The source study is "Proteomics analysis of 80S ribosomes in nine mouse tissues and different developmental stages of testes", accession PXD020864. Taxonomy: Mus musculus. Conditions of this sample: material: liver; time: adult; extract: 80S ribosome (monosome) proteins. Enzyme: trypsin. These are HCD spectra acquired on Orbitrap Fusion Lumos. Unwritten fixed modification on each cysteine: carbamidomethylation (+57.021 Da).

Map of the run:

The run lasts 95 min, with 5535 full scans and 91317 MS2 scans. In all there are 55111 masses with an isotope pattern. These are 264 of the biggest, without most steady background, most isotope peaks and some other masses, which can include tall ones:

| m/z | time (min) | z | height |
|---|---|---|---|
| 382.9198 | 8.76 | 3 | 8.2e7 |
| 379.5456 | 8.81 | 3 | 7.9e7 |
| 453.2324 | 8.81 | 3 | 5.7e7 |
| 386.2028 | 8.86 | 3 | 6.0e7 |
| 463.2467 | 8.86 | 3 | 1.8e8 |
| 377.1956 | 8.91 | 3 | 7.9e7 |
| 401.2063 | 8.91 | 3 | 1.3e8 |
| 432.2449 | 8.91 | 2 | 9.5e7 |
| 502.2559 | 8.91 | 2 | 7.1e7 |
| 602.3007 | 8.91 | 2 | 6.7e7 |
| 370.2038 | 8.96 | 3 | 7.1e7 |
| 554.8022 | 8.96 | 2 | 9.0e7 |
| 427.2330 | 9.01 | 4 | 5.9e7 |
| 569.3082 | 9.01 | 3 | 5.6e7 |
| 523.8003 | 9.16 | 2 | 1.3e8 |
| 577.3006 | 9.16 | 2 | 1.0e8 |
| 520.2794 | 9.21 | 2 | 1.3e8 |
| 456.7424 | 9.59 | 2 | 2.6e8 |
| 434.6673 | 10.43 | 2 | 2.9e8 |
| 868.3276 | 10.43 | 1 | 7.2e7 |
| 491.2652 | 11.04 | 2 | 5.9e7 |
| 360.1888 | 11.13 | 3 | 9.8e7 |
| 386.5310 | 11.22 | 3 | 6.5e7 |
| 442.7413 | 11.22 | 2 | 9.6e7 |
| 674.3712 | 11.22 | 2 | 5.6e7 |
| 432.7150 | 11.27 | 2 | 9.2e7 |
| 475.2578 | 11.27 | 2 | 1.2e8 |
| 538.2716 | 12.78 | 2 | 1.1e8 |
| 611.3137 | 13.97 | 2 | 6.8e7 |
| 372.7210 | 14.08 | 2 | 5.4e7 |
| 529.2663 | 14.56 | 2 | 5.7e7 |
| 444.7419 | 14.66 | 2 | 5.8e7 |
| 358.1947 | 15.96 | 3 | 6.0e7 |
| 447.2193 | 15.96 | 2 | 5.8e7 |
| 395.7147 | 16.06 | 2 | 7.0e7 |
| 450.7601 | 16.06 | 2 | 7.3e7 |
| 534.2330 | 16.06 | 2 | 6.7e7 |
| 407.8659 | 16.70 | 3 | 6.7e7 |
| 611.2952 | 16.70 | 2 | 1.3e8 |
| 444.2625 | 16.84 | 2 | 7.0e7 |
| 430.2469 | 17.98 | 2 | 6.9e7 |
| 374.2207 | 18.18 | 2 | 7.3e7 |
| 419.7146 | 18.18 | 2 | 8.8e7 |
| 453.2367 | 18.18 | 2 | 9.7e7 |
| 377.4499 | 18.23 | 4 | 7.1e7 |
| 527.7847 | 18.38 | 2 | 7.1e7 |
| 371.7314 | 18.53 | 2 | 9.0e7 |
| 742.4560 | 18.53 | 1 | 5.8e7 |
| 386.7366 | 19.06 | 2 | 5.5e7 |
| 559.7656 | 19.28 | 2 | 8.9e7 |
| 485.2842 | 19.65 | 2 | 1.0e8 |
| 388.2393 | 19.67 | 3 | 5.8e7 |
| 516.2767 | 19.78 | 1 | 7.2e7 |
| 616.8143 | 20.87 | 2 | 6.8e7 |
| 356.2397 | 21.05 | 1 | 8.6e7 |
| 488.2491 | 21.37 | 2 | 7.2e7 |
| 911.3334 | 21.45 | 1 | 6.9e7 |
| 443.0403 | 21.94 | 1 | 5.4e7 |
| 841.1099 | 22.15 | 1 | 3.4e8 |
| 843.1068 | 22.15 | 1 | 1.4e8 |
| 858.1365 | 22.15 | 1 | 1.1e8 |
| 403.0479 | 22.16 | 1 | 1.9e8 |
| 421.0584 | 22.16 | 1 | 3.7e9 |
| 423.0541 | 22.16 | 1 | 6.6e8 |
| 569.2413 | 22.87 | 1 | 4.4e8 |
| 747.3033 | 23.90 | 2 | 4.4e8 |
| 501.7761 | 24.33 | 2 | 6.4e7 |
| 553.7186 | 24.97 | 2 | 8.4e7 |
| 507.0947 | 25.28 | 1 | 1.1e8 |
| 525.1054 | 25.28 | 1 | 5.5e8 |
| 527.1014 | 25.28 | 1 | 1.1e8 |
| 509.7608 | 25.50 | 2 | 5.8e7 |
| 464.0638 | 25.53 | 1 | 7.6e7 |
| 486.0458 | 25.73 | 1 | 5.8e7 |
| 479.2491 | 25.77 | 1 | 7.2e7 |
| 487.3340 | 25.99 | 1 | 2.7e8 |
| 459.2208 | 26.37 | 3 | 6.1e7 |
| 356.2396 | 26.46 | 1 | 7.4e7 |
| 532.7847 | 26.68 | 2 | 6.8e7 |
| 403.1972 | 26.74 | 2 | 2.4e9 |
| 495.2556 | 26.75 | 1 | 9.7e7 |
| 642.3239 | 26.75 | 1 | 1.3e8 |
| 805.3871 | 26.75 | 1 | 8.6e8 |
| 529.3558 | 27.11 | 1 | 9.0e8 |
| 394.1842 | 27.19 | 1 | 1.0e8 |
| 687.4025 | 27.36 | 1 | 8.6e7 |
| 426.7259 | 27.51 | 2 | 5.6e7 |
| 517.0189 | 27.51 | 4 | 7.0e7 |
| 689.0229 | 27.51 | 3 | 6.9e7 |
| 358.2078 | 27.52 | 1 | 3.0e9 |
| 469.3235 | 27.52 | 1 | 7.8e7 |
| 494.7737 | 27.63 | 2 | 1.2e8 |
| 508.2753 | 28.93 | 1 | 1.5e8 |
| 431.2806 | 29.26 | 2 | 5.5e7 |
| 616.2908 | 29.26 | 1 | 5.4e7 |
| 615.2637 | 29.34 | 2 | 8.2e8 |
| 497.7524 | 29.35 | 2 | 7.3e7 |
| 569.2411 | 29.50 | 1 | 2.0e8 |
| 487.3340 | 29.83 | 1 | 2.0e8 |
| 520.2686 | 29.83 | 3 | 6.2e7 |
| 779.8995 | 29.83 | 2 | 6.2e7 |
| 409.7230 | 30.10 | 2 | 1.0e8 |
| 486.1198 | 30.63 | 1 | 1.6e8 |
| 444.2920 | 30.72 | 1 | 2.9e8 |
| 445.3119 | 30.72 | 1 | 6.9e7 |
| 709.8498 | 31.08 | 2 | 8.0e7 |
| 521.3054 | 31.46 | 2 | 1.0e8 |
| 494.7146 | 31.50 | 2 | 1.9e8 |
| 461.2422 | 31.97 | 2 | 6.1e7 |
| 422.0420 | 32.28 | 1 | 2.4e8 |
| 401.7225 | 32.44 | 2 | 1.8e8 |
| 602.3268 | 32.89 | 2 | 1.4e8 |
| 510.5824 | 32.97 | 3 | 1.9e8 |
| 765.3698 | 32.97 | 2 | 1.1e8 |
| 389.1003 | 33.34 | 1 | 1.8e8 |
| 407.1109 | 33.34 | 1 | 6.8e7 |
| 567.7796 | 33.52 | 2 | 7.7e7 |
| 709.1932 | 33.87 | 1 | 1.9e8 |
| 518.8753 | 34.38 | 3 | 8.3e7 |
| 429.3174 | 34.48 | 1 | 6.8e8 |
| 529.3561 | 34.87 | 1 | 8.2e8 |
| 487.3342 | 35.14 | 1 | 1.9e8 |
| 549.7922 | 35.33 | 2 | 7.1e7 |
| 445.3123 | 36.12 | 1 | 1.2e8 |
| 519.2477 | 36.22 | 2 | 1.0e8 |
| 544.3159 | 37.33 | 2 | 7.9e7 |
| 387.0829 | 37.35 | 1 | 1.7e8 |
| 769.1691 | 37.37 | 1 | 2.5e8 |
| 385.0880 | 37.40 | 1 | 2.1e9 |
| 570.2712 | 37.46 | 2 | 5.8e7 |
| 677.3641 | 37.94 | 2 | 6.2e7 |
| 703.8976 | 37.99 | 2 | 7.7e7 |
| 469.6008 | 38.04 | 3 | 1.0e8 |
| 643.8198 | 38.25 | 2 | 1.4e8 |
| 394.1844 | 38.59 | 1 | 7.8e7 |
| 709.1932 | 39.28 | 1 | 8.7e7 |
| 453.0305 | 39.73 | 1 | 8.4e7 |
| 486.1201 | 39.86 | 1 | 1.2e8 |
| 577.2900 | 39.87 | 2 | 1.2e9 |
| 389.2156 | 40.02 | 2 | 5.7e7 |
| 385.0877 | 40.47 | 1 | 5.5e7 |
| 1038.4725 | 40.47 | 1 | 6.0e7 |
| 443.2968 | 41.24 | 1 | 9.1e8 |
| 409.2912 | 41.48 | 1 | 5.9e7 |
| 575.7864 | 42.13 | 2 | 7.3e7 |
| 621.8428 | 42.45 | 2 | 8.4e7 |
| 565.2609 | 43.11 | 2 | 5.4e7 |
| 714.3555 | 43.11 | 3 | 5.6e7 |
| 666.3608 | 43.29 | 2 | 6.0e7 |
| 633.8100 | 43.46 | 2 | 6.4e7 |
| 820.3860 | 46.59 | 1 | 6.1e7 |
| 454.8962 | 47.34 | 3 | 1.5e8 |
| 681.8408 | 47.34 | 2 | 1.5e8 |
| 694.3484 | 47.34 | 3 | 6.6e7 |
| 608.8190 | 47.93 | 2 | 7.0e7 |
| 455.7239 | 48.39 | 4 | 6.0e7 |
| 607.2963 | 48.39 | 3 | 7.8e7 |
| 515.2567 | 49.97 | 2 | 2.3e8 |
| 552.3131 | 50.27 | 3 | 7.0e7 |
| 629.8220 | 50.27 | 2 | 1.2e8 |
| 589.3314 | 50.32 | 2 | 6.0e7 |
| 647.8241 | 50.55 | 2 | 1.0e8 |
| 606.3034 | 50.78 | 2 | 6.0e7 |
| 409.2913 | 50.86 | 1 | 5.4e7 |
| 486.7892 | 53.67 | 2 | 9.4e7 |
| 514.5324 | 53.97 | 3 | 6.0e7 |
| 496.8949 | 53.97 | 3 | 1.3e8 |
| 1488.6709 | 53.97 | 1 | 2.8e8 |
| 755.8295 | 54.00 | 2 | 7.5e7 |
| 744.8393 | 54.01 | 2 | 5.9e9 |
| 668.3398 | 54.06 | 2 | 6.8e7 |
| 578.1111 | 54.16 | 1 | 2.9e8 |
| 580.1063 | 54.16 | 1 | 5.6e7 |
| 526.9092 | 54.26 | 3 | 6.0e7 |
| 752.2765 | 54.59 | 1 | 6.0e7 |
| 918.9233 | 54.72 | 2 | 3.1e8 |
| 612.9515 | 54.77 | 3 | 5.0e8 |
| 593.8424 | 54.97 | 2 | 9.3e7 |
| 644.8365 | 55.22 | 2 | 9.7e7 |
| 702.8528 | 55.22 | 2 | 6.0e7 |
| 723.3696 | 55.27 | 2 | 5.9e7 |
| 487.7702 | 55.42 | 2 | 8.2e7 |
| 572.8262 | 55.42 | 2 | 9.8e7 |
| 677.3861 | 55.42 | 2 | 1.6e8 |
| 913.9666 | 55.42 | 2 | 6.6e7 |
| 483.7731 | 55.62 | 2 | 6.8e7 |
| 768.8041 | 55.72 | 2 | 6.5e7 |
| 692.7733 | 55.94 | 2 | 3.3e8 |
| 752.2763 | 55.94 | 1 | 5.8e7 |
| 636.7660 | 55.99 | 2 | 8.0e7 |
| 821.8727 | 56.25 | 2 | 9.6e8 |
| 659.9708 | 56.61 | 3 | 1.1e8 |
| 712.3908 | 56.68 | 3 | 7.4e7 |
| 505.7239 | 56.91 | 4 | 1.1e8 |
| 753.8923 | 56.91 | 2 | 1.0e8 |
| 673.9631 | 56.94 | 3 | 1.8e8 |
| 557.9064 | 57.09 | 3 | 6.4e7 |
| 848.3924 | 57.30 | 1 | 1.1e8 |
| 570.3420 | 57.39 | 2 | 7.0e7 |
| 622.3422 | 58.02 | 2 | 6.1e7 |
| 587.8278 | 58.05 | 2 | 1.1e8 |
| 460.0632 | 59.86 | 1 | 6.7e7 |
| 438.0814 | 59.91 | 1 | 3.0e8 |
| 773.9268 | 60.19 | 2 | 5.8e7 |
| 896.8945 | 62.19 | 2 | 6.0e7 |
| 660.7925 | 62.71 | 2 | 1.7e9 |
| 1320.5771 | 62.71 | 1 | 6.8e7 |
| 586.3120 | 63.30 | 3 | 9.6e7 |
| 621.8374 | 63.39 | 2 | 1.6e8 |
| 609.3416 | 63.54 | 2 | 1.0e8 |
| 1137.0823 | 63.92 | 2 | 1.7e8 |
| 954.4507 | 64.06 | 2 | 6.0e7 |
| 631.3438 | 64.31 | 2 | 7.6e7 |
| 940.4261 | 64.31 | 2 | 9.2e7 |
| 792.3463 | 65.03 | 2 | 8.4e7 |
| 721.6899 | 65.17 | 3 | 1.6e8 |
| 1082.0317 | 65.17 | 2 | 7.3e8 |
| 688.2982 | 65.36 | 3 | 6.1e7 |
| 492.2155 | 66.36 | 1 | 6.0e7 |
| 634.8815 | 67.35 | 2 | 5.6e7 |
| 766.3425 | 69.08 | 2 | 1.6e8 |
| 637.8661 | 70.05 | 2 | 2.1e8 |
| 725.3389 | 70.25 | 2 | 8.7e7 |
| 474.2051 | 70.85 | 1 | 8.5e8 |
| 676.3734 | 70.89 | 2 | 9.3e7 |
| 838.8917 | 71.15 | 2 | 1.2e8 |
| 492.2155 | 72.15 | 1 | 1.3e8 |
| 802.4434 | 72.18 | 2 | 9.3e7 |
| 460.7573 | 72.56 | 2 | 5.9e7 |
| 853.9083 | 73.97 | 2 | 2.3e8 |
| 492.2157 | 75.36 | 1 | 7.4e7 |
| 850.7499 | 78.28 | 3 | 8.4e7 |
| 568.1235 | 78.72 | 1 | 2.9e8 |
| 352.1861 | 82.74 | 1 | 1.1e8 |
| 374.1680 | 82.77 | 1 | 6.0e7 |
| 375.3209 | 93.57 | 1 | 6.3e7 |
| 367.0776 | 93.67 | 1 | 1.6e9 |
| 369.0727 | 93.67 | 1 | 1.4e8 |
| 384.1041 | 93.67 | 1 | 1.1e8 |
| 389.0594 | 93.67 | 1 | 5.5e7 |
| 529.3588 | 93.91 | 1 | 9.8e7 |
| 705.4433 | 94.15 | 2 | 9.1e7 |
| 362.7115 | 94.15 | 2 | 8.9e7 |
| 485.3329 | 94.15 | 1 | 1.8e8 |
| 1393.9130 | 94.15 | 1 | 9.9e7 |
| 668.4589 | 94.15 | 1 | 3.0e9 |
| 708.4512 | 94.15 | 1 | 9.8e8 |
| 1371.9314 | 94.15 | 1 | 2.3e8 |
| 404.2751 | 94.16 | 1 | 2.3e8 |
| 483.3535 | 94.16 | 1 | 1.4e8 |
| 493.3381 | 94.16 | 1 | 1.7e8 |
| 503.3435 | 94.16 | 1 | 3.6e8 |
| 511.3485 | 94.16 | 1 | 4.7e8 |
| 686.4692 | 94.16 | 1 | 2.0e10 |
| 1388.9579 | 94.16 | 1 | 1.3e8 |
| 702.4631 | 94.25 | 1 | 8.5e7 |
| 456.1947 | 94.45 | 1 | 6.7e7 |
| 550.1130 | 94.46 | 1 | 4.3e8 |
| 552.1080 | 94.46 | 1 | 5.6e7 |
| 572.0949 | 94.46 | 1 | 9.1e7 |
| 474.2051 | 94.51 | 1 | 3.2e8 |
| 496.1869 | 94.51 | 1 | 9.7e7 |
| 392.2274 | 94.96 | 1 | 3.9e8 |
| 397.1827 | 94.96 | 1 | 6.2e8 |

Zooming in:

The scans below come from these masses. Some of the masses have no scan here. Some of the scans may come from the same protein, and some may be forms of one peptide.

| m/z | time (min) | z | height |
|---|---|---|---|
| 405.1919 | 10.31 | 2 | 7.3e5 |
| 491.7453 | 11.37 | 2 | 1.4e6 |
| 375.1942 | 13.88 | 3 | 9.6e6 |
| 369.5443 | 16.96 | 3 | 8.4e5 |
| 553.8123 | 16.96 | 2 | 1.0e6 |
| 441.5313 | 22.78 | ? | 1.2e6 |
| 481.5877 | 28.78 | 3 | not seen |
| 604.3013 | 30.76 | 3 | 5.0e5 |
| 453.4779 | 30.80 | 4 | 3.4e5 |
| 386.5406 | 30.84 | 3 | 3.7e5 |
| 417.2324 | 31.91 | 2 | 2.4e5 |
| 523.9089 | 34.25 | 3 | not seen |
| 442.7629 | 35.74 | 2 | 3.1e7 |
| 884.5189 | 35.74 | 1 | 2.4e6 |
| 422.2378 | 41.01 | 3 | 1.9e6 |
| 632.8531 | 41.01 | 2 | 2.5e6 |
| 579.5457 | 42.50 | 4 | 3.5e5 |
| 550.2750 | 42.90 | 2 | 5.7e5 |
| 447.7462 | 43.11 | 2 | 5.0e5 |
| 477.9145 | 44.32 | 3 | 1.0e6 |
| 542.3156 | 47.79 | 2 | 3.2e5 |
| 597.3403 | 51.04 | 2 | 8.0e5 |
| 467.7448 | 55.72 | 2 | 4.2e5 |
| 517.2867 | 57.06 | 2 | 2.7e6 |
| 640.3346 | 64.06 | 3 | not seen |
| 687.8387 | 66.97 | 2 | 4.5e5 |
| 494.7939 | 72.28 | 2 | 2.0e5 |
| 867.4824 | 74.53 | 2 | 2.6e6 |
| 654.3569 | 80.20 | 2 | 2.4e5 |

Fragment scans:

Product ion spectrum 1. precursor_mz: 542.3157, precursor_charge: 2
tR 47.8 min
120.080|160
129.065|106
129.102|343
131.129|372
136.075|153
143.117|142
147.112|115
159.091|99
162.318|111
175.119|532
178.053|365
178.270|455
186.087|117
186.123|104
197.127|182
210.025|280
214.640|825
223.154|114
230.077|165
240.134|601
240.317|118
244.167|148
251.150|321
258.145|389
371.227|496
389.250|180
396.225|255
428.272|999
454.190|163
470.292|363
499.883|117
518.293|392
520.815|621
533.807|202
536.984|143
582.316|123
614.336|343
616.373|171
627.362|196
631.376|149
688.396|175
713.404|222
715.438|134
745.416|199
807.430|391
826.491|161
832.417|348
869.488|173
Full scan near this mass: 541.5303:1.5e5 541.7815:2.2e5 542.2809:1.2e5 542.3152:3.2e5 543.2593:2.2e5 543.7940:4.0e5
Fragment ions: 428.27 (y3), 240.13 (b2-H2O), 175.12 (y1), 371.23 (b3), 258.15 (b2), 470.29 (b4), 614.34 (y5), 713.40 (y6), 533.81 (prec-NH3 2+), 826.49 (y7)
Call: [+43.0058]-TLLVADPRR (confidence 0.90)

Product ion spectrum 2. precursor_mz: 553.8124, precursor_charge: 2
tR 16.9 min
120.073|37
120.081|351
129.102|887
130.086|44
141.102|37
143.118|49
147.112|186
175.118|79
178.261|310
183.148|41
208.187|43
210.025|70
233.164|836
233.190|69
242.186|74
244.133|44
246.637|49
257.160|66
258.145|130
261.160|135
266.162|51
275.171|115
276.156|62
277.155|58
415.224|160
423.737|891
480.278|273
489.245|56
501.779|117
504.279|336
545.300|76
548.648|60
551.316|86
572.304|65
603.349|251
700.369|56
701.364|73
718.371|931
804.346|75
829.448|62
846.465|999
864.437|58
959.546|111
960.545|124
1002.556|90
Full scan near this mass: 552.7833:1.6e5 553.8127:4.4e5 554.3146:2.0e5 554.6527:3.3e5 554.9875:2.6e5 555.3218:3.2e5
Fragment ions: 846.47 (y7), 718.37 (y6), 423.74 (y7 2+), 129.10 (y1-H2O), 233.16 (a2), 120.08 (Imm-F), 504.28 (b4), 480.28 (y8 2+), 603.35 (b5), 147.11 (y1), 415.22 (y7-NH3 2+), 261.16 (b2), 258.15 (y2-NH3), 960.55 (y8 13C), 275.17 (y2), 959.55 (y8), 545.30 (prec-NH3 2+), 242.19 (internal LK), 257.16 (y2-H2O), 244.13 (b4-NH3 2+), 130.09 (y1-NH3)
Call: FLKDVTQQK (confidence 0.99)

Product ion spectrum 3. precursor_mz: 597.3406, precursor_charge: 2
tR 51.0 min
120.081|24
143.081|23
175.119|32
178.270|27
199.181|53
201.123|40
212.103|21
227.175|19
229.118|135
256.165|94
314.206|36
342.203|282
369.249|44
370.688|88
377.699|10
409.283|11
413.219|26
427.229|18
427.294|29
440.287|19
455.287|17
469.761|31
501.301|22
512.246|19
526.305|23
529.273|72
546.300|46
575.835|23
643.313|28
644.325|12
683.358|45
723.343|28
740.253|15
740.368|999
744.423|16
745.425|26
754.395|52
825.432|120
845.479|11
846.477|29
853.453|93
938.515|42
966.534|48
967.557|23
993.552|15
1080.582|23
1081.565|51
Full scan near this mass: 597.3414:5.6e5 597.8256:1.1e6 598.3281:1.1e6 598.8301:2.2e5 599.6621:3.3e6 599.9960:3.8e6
Fragment ions: no ion series assigned
Call: no reliable match
Seems to contain ions of: IDIIPNPQER/2 at m/z 597.83, with 175.12 (y1), 229.12 (b2), 342.20 (b3), 455.29 (b4), 529.27 (y4), 643.31 (y5), 740.37 (y6), 853.45 (y7), 966.53 (y8), 1081.57 (y9)

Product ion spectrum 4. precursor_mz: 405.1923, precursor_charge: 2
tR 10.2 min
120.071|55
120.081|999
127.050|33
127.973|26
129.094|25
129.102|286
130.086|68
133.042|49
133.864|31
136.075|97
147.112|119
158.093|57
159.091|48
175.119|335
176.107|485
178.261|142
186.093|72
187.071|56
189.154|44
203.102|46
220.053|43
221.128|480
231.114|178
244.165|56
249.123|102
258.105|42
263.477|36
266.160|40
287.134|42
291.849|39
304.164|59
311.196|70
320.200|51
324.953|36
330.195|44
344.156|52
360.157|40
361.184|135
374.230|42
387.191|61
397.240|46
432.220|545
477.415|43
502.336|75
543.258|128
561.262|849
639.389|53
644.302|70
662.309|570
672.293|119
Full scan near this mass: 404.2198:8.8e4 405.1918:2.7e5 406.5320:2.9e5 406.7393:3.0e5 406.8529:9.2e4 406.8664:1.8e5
Fragment ions: 120.08 (Imm-F), 561.26 (y5), 662.31 (y6), 432.22 (y4), 221.13 (a2), 175.12 (y1), 231.11 (b2-H2O), 361.18 (y3), 249.12 (b2), 644.30 (y6-H2O), 304.16 (y2), 158.09 (y1-NH3), 187.07 (internal GE), 344.16 (y3-NH3), 287.13 (y2-NH3), 360.16 (b3-H2O)
Call: FTEAGER (confidence 0.99)

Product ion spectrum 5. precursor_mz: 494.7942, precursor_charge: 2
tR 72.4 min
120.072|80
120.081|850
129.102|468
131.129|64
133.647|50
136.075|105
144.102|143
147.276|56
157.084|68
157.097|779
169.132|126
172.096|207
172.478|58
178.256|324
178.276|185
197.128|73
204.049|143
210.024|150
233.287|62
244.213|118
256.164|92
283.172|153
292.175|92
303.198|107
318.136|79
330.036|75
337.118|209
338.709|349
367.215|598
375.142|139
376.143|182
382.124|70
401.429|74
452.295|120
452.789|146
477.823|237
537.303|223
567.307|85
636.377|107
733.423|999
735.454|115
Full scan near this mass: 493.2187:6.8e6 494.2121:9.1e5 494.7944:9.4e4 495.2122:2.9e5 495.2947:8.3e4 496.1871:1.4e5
Fragment ions: 733.42 (y7), 157.10 (b1), 367.22 (y7 2+), 129.10 (a1), 537.30 (y5), 169.13 (internal VP-CO), 636.38 (y6), 136.08 (Imm-Y), 256.16 (b2), 197.13 (internal VP)
Call: [+43.0058]-LVPVGYGIK (confidence 0.90)

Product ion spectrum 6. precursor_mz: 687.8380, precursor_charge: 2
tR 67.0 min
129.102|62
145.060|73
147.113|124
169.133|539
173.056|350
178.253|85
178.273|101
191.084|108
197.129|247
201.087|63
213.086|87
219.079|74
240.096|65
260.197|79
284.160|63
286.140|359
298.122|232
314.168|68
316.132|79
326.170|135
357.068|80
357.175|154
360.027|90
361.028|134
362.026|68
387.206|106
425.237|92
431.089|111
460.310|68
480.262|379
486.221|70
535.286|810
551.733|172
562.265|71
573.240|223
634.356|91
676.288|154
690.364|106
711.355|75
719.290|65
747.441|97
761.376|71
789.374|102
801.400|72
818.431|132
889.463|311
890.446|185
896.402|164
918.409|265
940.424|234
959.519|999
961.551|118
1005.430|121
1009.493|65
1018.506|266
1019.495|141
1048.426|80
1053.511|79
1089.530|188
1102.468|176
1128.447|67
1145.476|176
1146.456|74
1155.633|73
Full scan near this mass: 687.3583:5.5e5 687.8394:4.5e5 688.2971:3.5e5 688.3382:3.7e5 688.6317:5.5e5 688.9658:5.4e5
Fragment ions: 286.14 (b2), 173.06 (b1), 889.46 (y8), 1018.51 (y9), 1089.53 (y10), 357.18 (b3), 818.43 (y7), 147.11 (y1), 690.36 (y6), 260.20 (y2), 145.06 (a1), 801.40 (y7-NH3), 486.22 (b4), 460.31 (y4), 314.17 (internal LAE), 129.10 (y1-H2O)
Call: [+43.0058]-ELAEAQDDSILK (confidence 0.90)

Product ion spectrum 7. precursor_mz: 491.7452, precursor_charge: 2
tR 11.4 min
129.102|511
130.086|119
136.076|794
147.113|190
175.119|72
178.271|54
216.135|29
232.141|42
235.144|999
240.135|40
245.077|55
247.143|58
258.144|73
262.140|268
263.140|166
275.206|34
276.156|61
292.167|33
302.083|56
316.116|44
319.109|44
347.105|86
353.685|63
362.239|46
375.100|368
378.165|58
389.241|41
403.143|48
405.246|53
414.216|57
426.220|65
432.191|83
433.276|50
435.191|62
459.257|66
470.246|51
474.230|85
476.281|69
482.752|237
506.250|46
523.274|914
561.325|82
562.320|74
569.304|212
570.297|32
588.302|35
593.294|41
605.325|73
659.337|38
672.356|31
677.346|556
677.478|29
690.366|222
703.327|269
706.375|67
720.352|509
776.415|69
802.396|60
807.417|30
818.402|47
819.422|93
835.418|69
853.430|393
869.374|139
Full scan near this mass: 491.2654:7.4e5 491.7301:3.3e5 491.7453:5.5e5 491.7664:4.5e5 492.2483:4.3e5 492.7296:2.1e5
Fragment ions: 235.14 (a2), 136.08 (Imm-Y), 129.10 (y1-H2O), 720.35 (y6), 703.33 (y6-NH3), 147.11 (y1), 263.14 (b2), 130.09 (y1-NH3), 819.42 (y7), 605.33 (y5), 476.28 (y4), 459.26 (y4-NH3), 802.40 (y7-NH3), 378.17 (b3), 405.25 (y3), 403.14 (internal DEAS), 316.12 (internal DEA), 588.30 (y5-NH3)
Call: YVDEASK[+43.0058]K (confidence 0.75)

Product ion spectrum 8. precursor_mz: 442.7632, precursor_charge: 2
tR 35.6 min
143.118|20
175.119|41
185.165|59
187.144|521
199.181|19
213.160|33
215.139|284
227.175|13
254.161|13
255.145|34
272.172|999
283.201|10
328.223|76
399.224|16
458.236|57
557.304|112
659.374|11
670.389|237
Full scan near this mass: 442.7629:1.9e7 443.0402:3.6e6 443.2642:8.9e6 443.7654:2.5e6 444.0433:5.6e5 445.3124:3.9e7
Fragment ions: 272.17 (y2), 187.14 (a2), 215.14 (b2), 670.39 (y6), 557.30 (y5), 328.22 (b3), 185.17 (internal LV-CO), 458.24 (y4), 175.12 (y1), 255.15 (y2-NH3), 213.16 (internal LV), 199.18 (internal LL-CO), 399.22 (internal LVAD), 227.18 (internal LL), 254.16 (y2-H2O)
Call: TLLVADPR (confidence 0.99)

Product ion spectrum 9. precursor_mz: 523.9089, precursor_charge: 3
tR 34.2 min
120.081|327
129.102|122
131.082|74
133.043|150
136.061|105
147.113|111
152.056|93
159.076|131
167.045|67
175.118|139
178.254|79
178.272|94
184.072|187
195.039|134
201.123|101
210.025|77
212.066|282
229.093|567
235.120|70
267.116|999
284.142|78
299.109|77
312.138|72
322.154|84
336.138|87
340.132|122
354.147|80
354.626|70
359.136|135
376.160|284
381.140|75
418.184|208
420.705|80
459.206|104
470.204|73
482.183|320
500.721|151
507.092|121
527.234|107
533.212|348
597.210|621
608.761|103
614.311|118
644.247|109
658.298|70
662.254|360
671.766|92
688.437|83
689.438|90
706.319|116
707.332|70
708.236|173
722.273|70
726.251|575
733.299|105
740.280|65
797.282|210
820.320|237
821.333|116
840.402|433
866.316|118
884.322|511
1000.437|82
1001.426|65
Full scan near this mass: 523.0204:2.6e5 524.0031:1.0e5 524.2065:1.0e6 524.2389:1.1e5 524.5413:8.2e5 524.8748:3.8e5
Fragment ions: 229.09 (b2), 840.40 (y7), 212.07 (b2-NH3), 500.72 (y8 2+), 133.04 (Imm-C(cam)), 129.10 (y1-H2O), 614.31 (y5), 147.11 (y1), 1000.44 (y8), 420.71 (y7 2+)
Call: NNIDICPECGHLK (confidence 0.90)

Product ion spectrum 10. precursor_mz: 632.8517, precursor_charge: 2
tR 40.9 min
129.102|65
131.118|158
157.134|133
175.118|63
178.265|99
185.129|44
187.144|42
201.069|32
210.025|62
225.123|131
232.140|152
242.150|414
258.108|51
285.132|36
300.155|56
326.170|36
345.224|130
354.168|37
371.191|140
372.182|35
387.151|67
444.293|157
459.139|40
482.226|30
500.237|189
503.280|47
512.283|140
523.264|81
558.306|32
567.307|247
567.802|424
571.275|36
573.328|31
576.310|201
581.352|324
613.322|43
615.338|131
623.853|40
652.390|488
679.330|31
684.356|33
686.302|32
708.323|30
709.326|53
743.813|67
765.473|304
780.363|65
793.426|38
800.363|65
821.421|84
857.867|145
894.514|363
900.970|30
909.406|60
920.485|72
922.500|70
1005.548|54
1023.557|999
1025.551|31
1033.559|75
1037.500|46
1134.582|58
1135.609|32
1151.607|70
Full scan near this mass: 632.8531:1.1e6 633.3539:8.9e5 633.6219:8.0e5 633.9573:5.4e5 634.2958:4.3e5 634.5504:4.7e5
Fragment ions: 1023.56 (y9), 652.39 (y6), 567.80 (y10-NH3 2+), 242.15 (b2), 894.51 (y8), 581.35 (y5), 765.47 (y7), 567.31 (y10-H2O 2+), 576.31 (y10 2+), 500.24 (b4), 444.29 (y4), 232.14 (y2), 512.28 (y9 2+), 371.19 (b3), 225.12 (b2-NH3), 345.22 (y3), 821.42 (b7), 1033.56 (b9), 920.49 (b8), 1151.61 (y10), 387.15 (internal QEE), 175.12 (y1), 1134.58 (y10-NH3), 1005.55 (y9-H2O), 258.11 (internal QE), 503.28 (y9-H2O 2+), 613.32 (b5), 623.85 (prec-H2O 2+), 354.17 (b3-NH3), 684.36 (b6), 482.23 (b4-H2O)
Call: IQEEIAHVIGR (confidence 0.99)
Probably co-isolated: ALDLDSSCKEAADGYQR/3 at m/z 633.62, with 185.13 (b2), 300.16 (b3), 523.26 (y4), 709.33 (y6), 780.36 (y7), 909.41 (y8), 1037.50 (y9)

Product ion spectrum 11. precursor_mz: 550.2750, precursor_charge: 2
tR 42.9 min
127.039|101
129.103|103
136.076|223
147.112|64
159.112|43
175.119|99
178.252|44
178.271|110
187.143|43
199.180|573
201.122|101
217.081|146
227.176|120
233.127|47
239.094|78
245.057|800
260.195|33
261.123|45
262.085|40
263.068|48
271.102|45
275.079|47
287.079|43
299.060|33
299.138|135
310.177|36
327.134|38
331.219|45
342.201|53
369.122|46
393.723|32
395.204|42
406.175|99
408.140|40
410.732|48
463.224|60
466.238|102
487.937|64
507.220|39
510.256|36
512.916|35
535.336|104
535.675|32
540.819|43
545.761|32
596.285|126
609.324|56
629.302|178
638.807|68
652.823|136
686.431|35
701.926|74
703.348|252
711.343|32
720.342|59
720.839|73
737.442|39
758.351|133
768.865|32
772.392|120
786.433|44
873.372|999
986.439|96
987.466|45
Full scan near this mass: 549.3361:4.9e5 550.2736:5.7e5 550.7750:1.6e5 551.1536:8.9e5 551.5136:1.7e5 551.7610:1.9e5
Fragment ions: 873.37 (y7), 199.18 (a2), 136.08 (Imm-Y), 629.30 (y5), 758.35 (y6), 227.18 (b2), 466.24 (y4), 175.12 (y1), 986.44 (y8), 342.20 (b3), 395.20 (y3), 408.14 (internal DEY)
Call: LIDEYAYGR (confidence 0.99)

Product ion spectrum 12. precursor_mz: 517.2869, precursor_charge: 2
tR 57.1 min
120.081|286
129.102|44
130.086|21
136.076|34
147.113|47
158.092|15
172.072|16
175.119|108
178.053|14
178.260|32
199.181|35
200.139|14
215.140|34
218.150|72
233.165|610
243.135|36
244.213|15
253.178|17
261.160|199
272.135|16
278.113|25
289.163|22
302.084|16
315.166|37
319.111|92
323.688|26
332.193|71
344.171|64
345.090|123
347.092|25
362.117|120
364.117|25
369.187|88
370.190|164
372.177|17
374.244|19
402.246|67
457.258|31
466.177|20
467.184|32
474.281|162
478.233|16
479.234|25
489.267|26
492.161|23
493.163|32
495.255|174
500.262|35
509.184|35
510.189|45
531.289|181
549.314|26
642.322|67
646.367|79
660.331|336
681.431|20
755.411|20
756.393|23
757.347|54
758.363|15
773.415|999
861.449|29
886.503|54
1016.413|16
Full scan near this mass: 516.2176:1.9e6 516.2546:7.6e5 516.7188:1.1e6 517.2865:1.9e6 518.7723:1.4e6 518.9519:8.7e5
Fragment ions: 773.42 (y6), 233.17 (a2), 660.33 (y5), 120.08 (Imm-F), 261.16 (b2), 531.29 (y4), 175.12 (y1), 402.25 (y3), 642.32 (y5-H2O), 886.50 (y7), 243.14 (internal LE), 215.14 (internal LE-CO), 756.39 (y6-NH3), 289.16 (y2), 755.41 (y6-H2O), 374.24 (b3), 372.18 (internal LEE), 272.14 (y2-NH3), 158.09 (y1-NH3)
Call: FILEEINR (confidence 0.99)

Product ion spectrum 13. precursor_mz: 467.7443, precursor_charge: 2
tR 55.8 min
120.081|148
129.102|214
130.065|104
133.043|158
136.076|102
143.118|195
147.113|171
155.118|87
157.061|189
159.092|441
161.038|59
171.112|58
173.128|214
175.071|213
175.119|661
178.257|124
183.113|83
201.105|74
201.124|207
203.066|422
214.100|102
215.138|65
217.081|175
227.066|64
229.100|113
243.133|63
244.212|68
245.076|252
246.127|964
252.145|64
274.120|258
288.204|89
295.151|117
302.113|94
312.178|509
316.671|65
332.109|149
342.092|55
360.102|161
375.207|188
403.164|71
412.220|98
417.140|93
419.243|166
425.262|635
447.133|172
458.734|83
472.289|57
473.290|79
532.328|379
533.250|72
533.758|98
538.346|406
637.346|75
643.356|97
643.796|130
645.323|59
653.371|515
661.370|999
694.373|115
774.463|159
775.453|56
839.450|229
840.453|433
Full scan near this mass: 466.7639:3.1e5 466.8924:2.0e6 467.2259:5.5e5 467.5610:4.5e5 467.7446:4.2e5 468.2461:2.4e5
Fragment ions: 661.37 (y5), 246.13 (a2), 175.12 (y1), 532.33 (y4), 274.12 (b2), 419.24 (y3), 133.04 (a1), 643.36 (y5-H2O), 288.20 (y2), 403.16 (b3)
Call: CLELMLR (confidence 0.99)
Probably co-isolated: ISDEDWDIIHR/3 at m/z 466.89, with 201.12 (b2), 312.18 (y2), 425.26 (y3), 538.35 (y4), 653.37 (y5), 839.45 (y6)

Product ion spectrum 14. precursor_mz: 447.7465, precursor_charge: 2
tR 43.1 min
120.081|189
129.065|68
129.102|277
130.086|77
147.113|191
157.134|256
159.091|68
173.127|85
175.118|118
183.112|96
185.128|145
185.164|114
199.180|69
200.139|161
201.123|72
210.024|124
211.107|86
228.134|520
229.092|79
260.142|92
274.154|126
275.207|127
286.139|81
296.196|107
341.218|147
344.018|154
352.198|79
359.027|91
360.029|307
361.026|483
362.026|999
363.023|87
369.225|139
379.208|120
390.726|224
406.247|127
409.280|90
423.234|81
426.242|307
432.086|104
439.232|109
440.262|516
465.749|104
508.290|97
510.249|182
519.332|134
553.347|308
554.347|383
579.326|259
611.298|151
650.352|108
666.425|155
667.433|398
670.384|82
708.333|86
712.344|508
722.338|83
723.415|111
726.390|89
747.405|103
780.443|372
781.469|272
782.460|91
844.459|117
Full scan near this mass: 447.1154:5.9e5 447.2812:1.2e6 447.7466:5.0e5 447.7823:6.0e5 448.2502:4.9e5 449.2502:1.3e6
Fragment ions: 780.44 (y7), 129.10 (y1-H2O), 390.73 (y7 2+), 147.11 (y1), 120.08 (Imm-F), 519.33 (y4), 275.21 (y2), 406.25 (y3), 723.42 (y6), 439.23 (prec-NH3 2+), 229.09 (b3), 130.09 (y1-NH3)
Call: [+43.0058]-AGGFLMKK (confidence 0.40)

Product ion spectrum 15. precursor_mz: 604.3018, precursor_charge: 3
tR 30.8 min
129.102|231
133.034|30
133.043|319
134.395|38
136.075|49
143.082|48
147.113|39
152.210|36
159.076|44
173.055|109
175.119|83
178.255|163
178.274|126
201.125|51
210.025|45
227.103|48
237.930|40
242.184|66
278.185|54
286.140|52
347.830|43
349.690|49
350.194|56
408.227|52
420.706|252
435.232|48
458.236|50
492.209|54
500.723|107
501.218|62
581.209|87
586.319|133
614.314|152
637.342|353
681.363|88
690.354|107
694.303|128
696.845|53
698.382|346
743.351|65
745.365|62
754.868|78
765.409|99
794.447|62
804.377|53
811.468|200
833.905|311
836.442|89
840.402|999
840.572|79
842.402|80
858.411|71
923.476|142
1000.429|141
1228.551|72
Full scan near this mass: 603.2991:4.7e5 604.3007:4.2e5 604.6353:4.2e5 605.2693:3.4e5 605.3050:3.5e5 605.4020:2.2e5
Relative to scan 9, the neutral mass is about 241.18 Da heavier. The peaks in common include that scan's y1, y5, y7, y7 2+, y8 and y8 2+.
Fragment ions: 840.40 (y7), 698.38 (b6), 133.04 (Imm-C(cam)), 420.71 (y7 2+), 129.10 (y1-H2O), 811.47 (b7), 614.31 (y5), 1000.43 (y8), 694.30 (internal PECGHL), 500.72 (y8 2+), 681.36 (b6-NH3), 1228.55 (y10), 242.18 (b2), 743.35 (y6), 794.45 (b7-NH3), 492.21 (y8-NH3 2+), 349.69 (b6 2+), 227.10 (internal PE), 147.11 (y1)
Call: IKNNIDICPECGHLK (confidence 0.99)

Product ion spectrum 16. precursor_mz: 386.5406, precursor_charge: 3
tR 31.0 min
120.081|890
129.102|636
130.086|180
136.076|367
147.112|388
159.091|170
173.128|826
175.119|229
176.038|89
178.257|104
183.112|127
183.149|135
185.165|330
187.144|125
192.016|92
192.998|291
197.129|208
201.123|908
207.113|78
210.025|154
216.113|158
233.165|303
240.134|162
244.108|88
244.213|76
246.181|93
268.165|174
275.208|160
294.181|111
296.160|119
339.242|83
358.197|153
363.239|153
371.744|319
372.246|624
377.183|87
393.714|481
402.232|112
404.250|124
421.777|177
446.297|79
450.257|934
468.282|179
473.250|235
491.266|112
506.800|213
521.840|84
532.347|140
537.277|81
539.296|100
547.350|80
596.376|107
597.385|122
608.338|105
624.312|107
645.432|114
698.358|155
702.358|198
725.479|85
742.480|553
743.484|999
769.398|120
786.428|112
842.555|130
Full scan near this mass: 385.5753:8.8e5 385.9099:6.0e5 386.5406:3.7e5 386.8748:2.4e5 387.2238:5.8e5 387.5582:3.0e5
Fragment ions: 129.10 (y1-H2O), 147.11 (y1), 136.08 (Imm-Y), 185.17 (a2), 702.36 (y6), 130.09 (y1-NH3), 159.09 (Imm-W), 402.23 (y4), 539.30 (y5)
Call: IVGWYHTGPK (confidence 0.90)

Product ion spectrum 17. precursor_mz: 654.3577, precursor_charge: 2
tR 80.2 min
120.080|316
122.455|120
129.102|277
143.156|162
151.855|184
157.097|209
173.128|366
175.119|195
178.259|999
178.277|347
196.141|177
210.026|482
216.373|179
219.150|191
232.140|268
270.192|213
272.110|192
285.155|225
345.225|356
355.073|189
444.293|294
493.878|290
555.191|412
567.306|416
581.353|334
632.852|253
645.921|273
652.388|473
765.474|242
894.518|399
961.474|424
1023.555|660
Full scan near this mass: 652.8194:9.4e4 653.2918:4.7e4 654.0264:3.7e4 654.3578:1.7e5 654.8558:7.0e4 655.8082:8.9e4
Against scan 10, the neutral mass is about 43.01 Da heavier. Recurring here: that scan's y2, y3, y4, y5, y6, y7, y8 and y9. Moved by the same mass: that scan's b2 to 285.16.
Fragment ions: 1023.56 (y9), 652.39 (y6), 567.31 (b10 2+), 894.52 (y8), 345.23 (y3), 581.35 (y5), 444.29 (y4), 129.10 (a1), 232.14 (y2), 765.47 (y7), 285.16 (b2), 157.10 (b1), 175.12 (y1)
Call: [+43.0058]-IQEEIAHVIGR (confidence 0.85)

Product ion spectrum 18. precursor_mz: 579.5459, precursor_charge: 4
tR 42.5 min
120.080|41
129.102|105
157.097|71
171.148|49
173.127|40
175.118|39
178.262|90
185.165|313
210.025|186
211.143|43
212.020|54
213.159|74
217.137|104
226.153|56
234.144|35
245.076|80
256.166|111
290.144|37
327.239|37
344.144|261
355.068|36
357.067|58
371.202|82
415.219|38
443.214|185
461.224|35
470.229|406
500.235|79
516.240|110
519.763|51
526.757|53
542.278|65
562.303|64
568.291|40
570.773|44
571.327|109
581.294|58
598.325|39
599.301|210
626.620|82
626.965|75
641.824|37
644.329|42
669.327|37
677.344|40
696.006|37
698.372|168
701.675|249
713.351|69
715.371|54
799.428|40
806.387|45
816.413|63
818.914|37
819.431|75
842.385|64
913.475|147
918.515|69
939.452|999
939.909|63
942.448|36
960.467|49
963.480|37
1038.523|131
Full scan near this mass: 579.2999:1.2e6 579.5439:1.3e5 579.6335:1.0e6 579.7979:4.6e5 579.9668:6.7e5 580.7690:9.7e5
Fragment ions: 939.45 (y16 2+), 185.17 (a2), 701.68 (y18 3+), 516.24 (y4), 626.62 (y16 3+), 213.16 (b2), 816.41 (y7), 715.37 (y6), 806.39 (y14 2+), 211.14 (b4-NH3 2+), 644.33 (y5), 120.08 (Imm-F), 677.34 (y12 2+), 568.29 (y10 2+), 175.12 (y1), 669.33 (y17 3+), 641.82 (y11 2+), 290.14 (y2), 963.48 (y8)
Call: LVPKHEEEAFTAFTAKPEDR (confidence 0.99)
Probably co-isolated: VGVVDEVVPEDQVHSK/3 at m/z 579.30, with 157.10 (b2), 234.14 (y2), 256.17 (b3), 371.20 (y3), 598.33 (y5), 599.30 (b6), 698.37 (b7), 713.35 (y6), 1038.52 (y9)

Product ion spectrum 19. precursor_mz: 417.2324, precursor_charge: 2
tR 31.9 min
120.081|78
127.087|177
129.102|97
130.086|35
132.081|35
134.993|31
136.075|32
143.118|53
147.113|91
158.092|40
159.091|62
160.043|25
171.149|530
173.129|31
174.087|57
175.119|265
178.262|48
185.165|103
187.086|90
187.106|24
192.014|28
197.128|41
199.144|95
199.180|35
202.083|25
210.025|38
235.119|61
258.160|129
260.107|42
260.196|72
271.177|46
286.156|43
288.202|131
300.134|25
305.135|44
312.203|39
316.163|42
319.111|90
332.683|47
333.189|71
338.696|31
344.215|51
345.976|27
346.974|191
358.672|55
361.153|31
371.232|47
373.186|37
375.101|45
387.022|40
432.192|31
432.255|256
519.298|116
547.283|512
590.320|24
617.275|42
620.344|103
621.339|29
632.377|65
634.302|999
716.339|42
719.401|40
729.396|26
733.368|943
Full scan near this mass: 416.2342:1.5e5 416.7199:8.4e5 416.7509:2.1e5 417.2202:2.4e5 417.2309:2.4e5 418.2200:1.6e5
Fragment ions: 519.30 (y4), 129.10 (y1-H2O), 147.11 (y1), 260.20 (y2), 632.38 (y5), 174.09 (a2), 371.23 (y3-NH3), 719.40 (y6), 130.09 (y1-NH3), 202.08 (b2)
Call: NSLMQLK (confidence 0.80)

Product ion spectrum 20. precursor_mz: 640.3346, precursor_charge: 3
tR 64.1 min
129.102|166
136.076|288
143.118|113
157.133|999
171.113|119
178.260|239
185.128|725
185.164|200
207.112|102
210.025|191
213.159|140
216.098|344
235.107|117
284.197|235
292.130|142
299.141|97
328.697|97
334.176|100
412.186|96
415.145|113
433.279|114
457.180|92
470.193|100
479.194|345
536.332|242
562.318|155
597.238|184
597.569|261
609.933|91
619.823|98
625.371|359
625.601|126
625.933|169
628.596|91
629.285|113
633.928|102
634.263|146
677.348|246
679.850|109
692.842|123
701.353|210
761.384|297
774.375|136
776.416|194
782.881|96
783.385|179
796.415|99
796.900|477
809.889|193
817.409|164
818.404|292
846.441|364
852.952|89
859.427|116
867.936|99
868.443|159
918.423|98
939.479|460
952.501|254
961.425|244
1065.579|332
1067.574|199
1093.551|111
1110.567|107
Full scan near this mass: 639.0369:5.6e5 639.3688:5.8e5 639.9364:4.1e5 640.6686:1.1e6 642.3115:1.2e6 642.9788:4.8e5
Fragment ions: 157.13 (a2), 185.13 (b2), 939.48 (y8), 818.40 (y13 2+), 136.08 (Imm-Y), 677.35 (y6), 284.20 (b3), 701.35 (y11 2+), 776.42 (y7), 809.89 (y13-NH3 2+), 783.39 (y12 2+ 13C), 129.10 (y1-H2O), 868.44 (y14 2+ 13C), 562.32 (y5), 774.38 (y12-NH3 2+), 692.84 (y11-NH3 2+), 859.43 (y14-NH3 2+), 433.28 (y4), 1093.55 (y9-NH3), 1110.57 (y9), 334.18 (internal VAY), 867.94 (y14 2+), 619.82 (y10 2+), 782.88 (y12 2+)
Call: ALVAYYQK[+43.0058]YVDEASKK (confidence 0.85)

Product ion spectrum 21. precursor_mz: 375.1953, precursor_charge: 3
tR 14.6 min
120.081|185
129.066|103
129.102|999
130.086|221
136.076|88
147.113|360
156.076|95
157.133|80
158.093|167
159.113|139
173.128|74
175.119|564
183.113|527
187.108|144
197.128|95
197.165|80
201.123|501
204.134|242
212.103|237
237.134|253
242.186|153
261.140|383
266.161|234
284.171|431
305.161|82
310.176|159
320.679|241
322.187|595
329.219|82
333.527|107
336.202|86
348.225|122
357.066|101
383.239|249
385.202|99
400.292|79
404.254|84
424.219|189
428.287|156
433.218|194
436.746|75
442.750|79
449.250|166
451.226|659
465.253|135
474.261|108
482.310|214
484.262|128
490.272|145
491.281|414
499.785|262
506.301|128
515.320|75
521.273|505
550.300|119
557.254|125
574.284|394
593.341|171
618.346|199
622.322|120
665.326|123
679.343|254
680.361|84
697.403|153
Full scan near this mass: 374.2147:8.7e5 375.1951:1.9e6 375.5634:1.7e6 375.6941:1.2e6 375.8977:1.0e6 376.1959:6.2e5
Fragment ions: 451.23 (y3), 322.19 (y2), 175.12 (y1), 574.28 (b5), 433.22 (y3-H2O), 120.08 (Imm-F), 158.09 (y1-NH3), 557.25 (b5-NH3), 665.33 (y5), 550.30 (y4), 305.16 (y2-NH3)
Call: KTTQDVEFR (confidence 0.99)

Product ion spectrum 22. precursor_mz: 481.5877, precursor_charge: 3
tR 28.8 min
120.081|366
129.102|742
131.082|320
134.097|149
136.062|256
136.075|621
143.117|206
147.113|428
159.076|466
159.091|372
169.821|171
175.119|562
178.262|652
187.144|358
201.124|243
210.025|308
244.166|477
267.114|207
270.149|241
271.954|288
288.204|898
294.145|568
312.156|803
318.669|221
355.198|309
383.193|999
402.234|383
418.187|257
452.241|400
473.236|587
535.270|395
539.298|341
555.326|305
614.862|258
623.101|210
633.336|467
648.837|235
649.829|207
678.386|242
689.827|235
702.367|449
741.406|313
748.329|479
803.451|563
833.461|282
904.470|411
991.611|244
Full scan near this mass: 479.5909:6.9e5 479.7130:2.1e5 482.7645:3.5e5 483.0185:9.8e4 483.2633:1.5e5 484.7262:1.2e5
Relative to scan 16, this peptide measures about 285.14 Da heavier. Shared peaks include scan 16's y1, y4, y5 and y6.
Fragment ions: 129.10 (y1-H2O), 136.08 (Imm-Y), 473.24 (y8 2+), 244.17 (y2), 702.37 (y6), 147.11 (y1), 904.47 (b7), 402.23 (y4), 159.09 (Imm-W), 539.30 (y5), 741.41 (b6), 555.33 (b5), 270.15 (y5 2+), 648.84 (b11 2+)
Call: ERIVGWYHTGPK (confidence 0.99)

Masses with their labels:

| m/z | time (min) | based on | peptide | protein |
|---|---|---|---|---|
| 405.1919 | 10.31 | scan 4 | FTEAGER | Mrpl24 |
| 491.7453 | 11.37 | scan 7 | YVDEASK[+43.0058]K (uncertain) | Rps16, if the peptide is right |
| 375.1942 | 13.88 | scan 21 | KTTQDVEFR | Cyp2c70 |
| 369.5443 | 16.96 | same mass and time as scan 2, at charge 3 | FLKDVTQQK | Cyp2c70 |
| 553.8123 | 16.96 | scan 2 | FLKDVTQQK | Cyp2c70 |
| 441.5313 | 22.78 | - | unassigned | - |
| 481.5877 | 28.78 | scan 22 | ERIVGWYHTGPK | Psmd7 |
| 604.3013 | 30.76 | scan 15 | IKNNIDICPECGHLK | Mrpl32 |
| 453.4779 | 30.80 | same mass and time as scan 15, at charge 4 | IKNNIDICPECGHLK | Mrpl32 |
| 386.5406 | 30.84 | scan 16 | IVGWYHTGPK | Psmd7 |
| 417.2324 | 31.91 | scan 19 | NSLMQLK (uncertain) | Prodh2, if the peptide is right |
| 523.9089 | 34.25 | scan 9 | NNIDICPECGHLK | Mrpl32 |
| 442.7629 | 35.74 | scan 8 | TLLVADPR | Rps16 |
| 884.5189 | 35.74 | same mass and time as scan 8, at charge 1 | TLLVADPR | Rps16 |
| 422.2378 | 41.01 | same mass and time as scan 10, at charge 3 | IQEEIAHVIGR | Cyp2c70 |
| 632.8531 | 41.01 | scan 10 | IQEEIAHVIGR | Cyp2c70 |
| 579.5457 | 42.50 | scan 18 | LVPKHEEEAFTAFTAKPEDR | Mrps34 |
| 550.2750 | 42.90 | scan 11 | LIDEYAYGR | Ugt3a1 |
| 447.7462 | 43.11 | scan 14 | [+43.0058]-AGGFLMKK (only a guess) | Pgk1, if the peptide is right |
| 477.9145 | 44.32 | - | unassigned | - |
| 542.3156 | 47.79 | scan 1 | [+43.0058]-TLLVADPRR | Rps16 |
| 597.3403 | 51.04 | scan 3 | unassigned | - |
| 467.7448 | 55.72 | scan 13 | CLELMLR | Prodh2 |
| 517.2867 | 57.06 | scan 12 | FILEEINR | Cyp2c70 |
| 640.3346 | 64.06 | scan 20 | ALVAYYQK[+43.0058]YVDEASKK | Rps16 |
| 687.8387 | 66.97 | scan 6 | [+43.0058]-ELAEAQDDSILK | Atp5me |
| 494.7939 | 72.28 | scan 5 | [+43.0058]-LVPVGYGIK | Eef1b |
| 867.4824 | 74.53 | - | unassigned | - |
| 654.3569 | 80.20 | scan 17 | [+43.0058]-IQEEIAHVIGR | Cyp2c70 |

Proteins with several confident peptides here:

- Scans 1, 8 and 20: 3 peptides of Small ribosomal subunit protein uS9 (Rps16, P14131). These scans cover residues 91-106 and 118-126 of its 146 residues. Scan 7 may belong here too.
- Scans 2, 10, 12, 17 and 21: 4 peptides of Cytochrome P450 2C70 (Cyp2c70, Q91W64). These scans cover residues 232-240, 242-249, 322-332 and 368-376 of its 489 residues.
- Scans 9 and 15: 2 peptides of Large ribosomal subunit protein bL32m (Mrpl32, Q9DCI9). These scans cover residues 102-116 of its 187 residues.
- Scans 16 and 22: 2 peptides of 26S proteasome non-ATPase regulatory subunit 7 (Psmd7, P26516). These scans cover residues 89-100 of its 321 residues.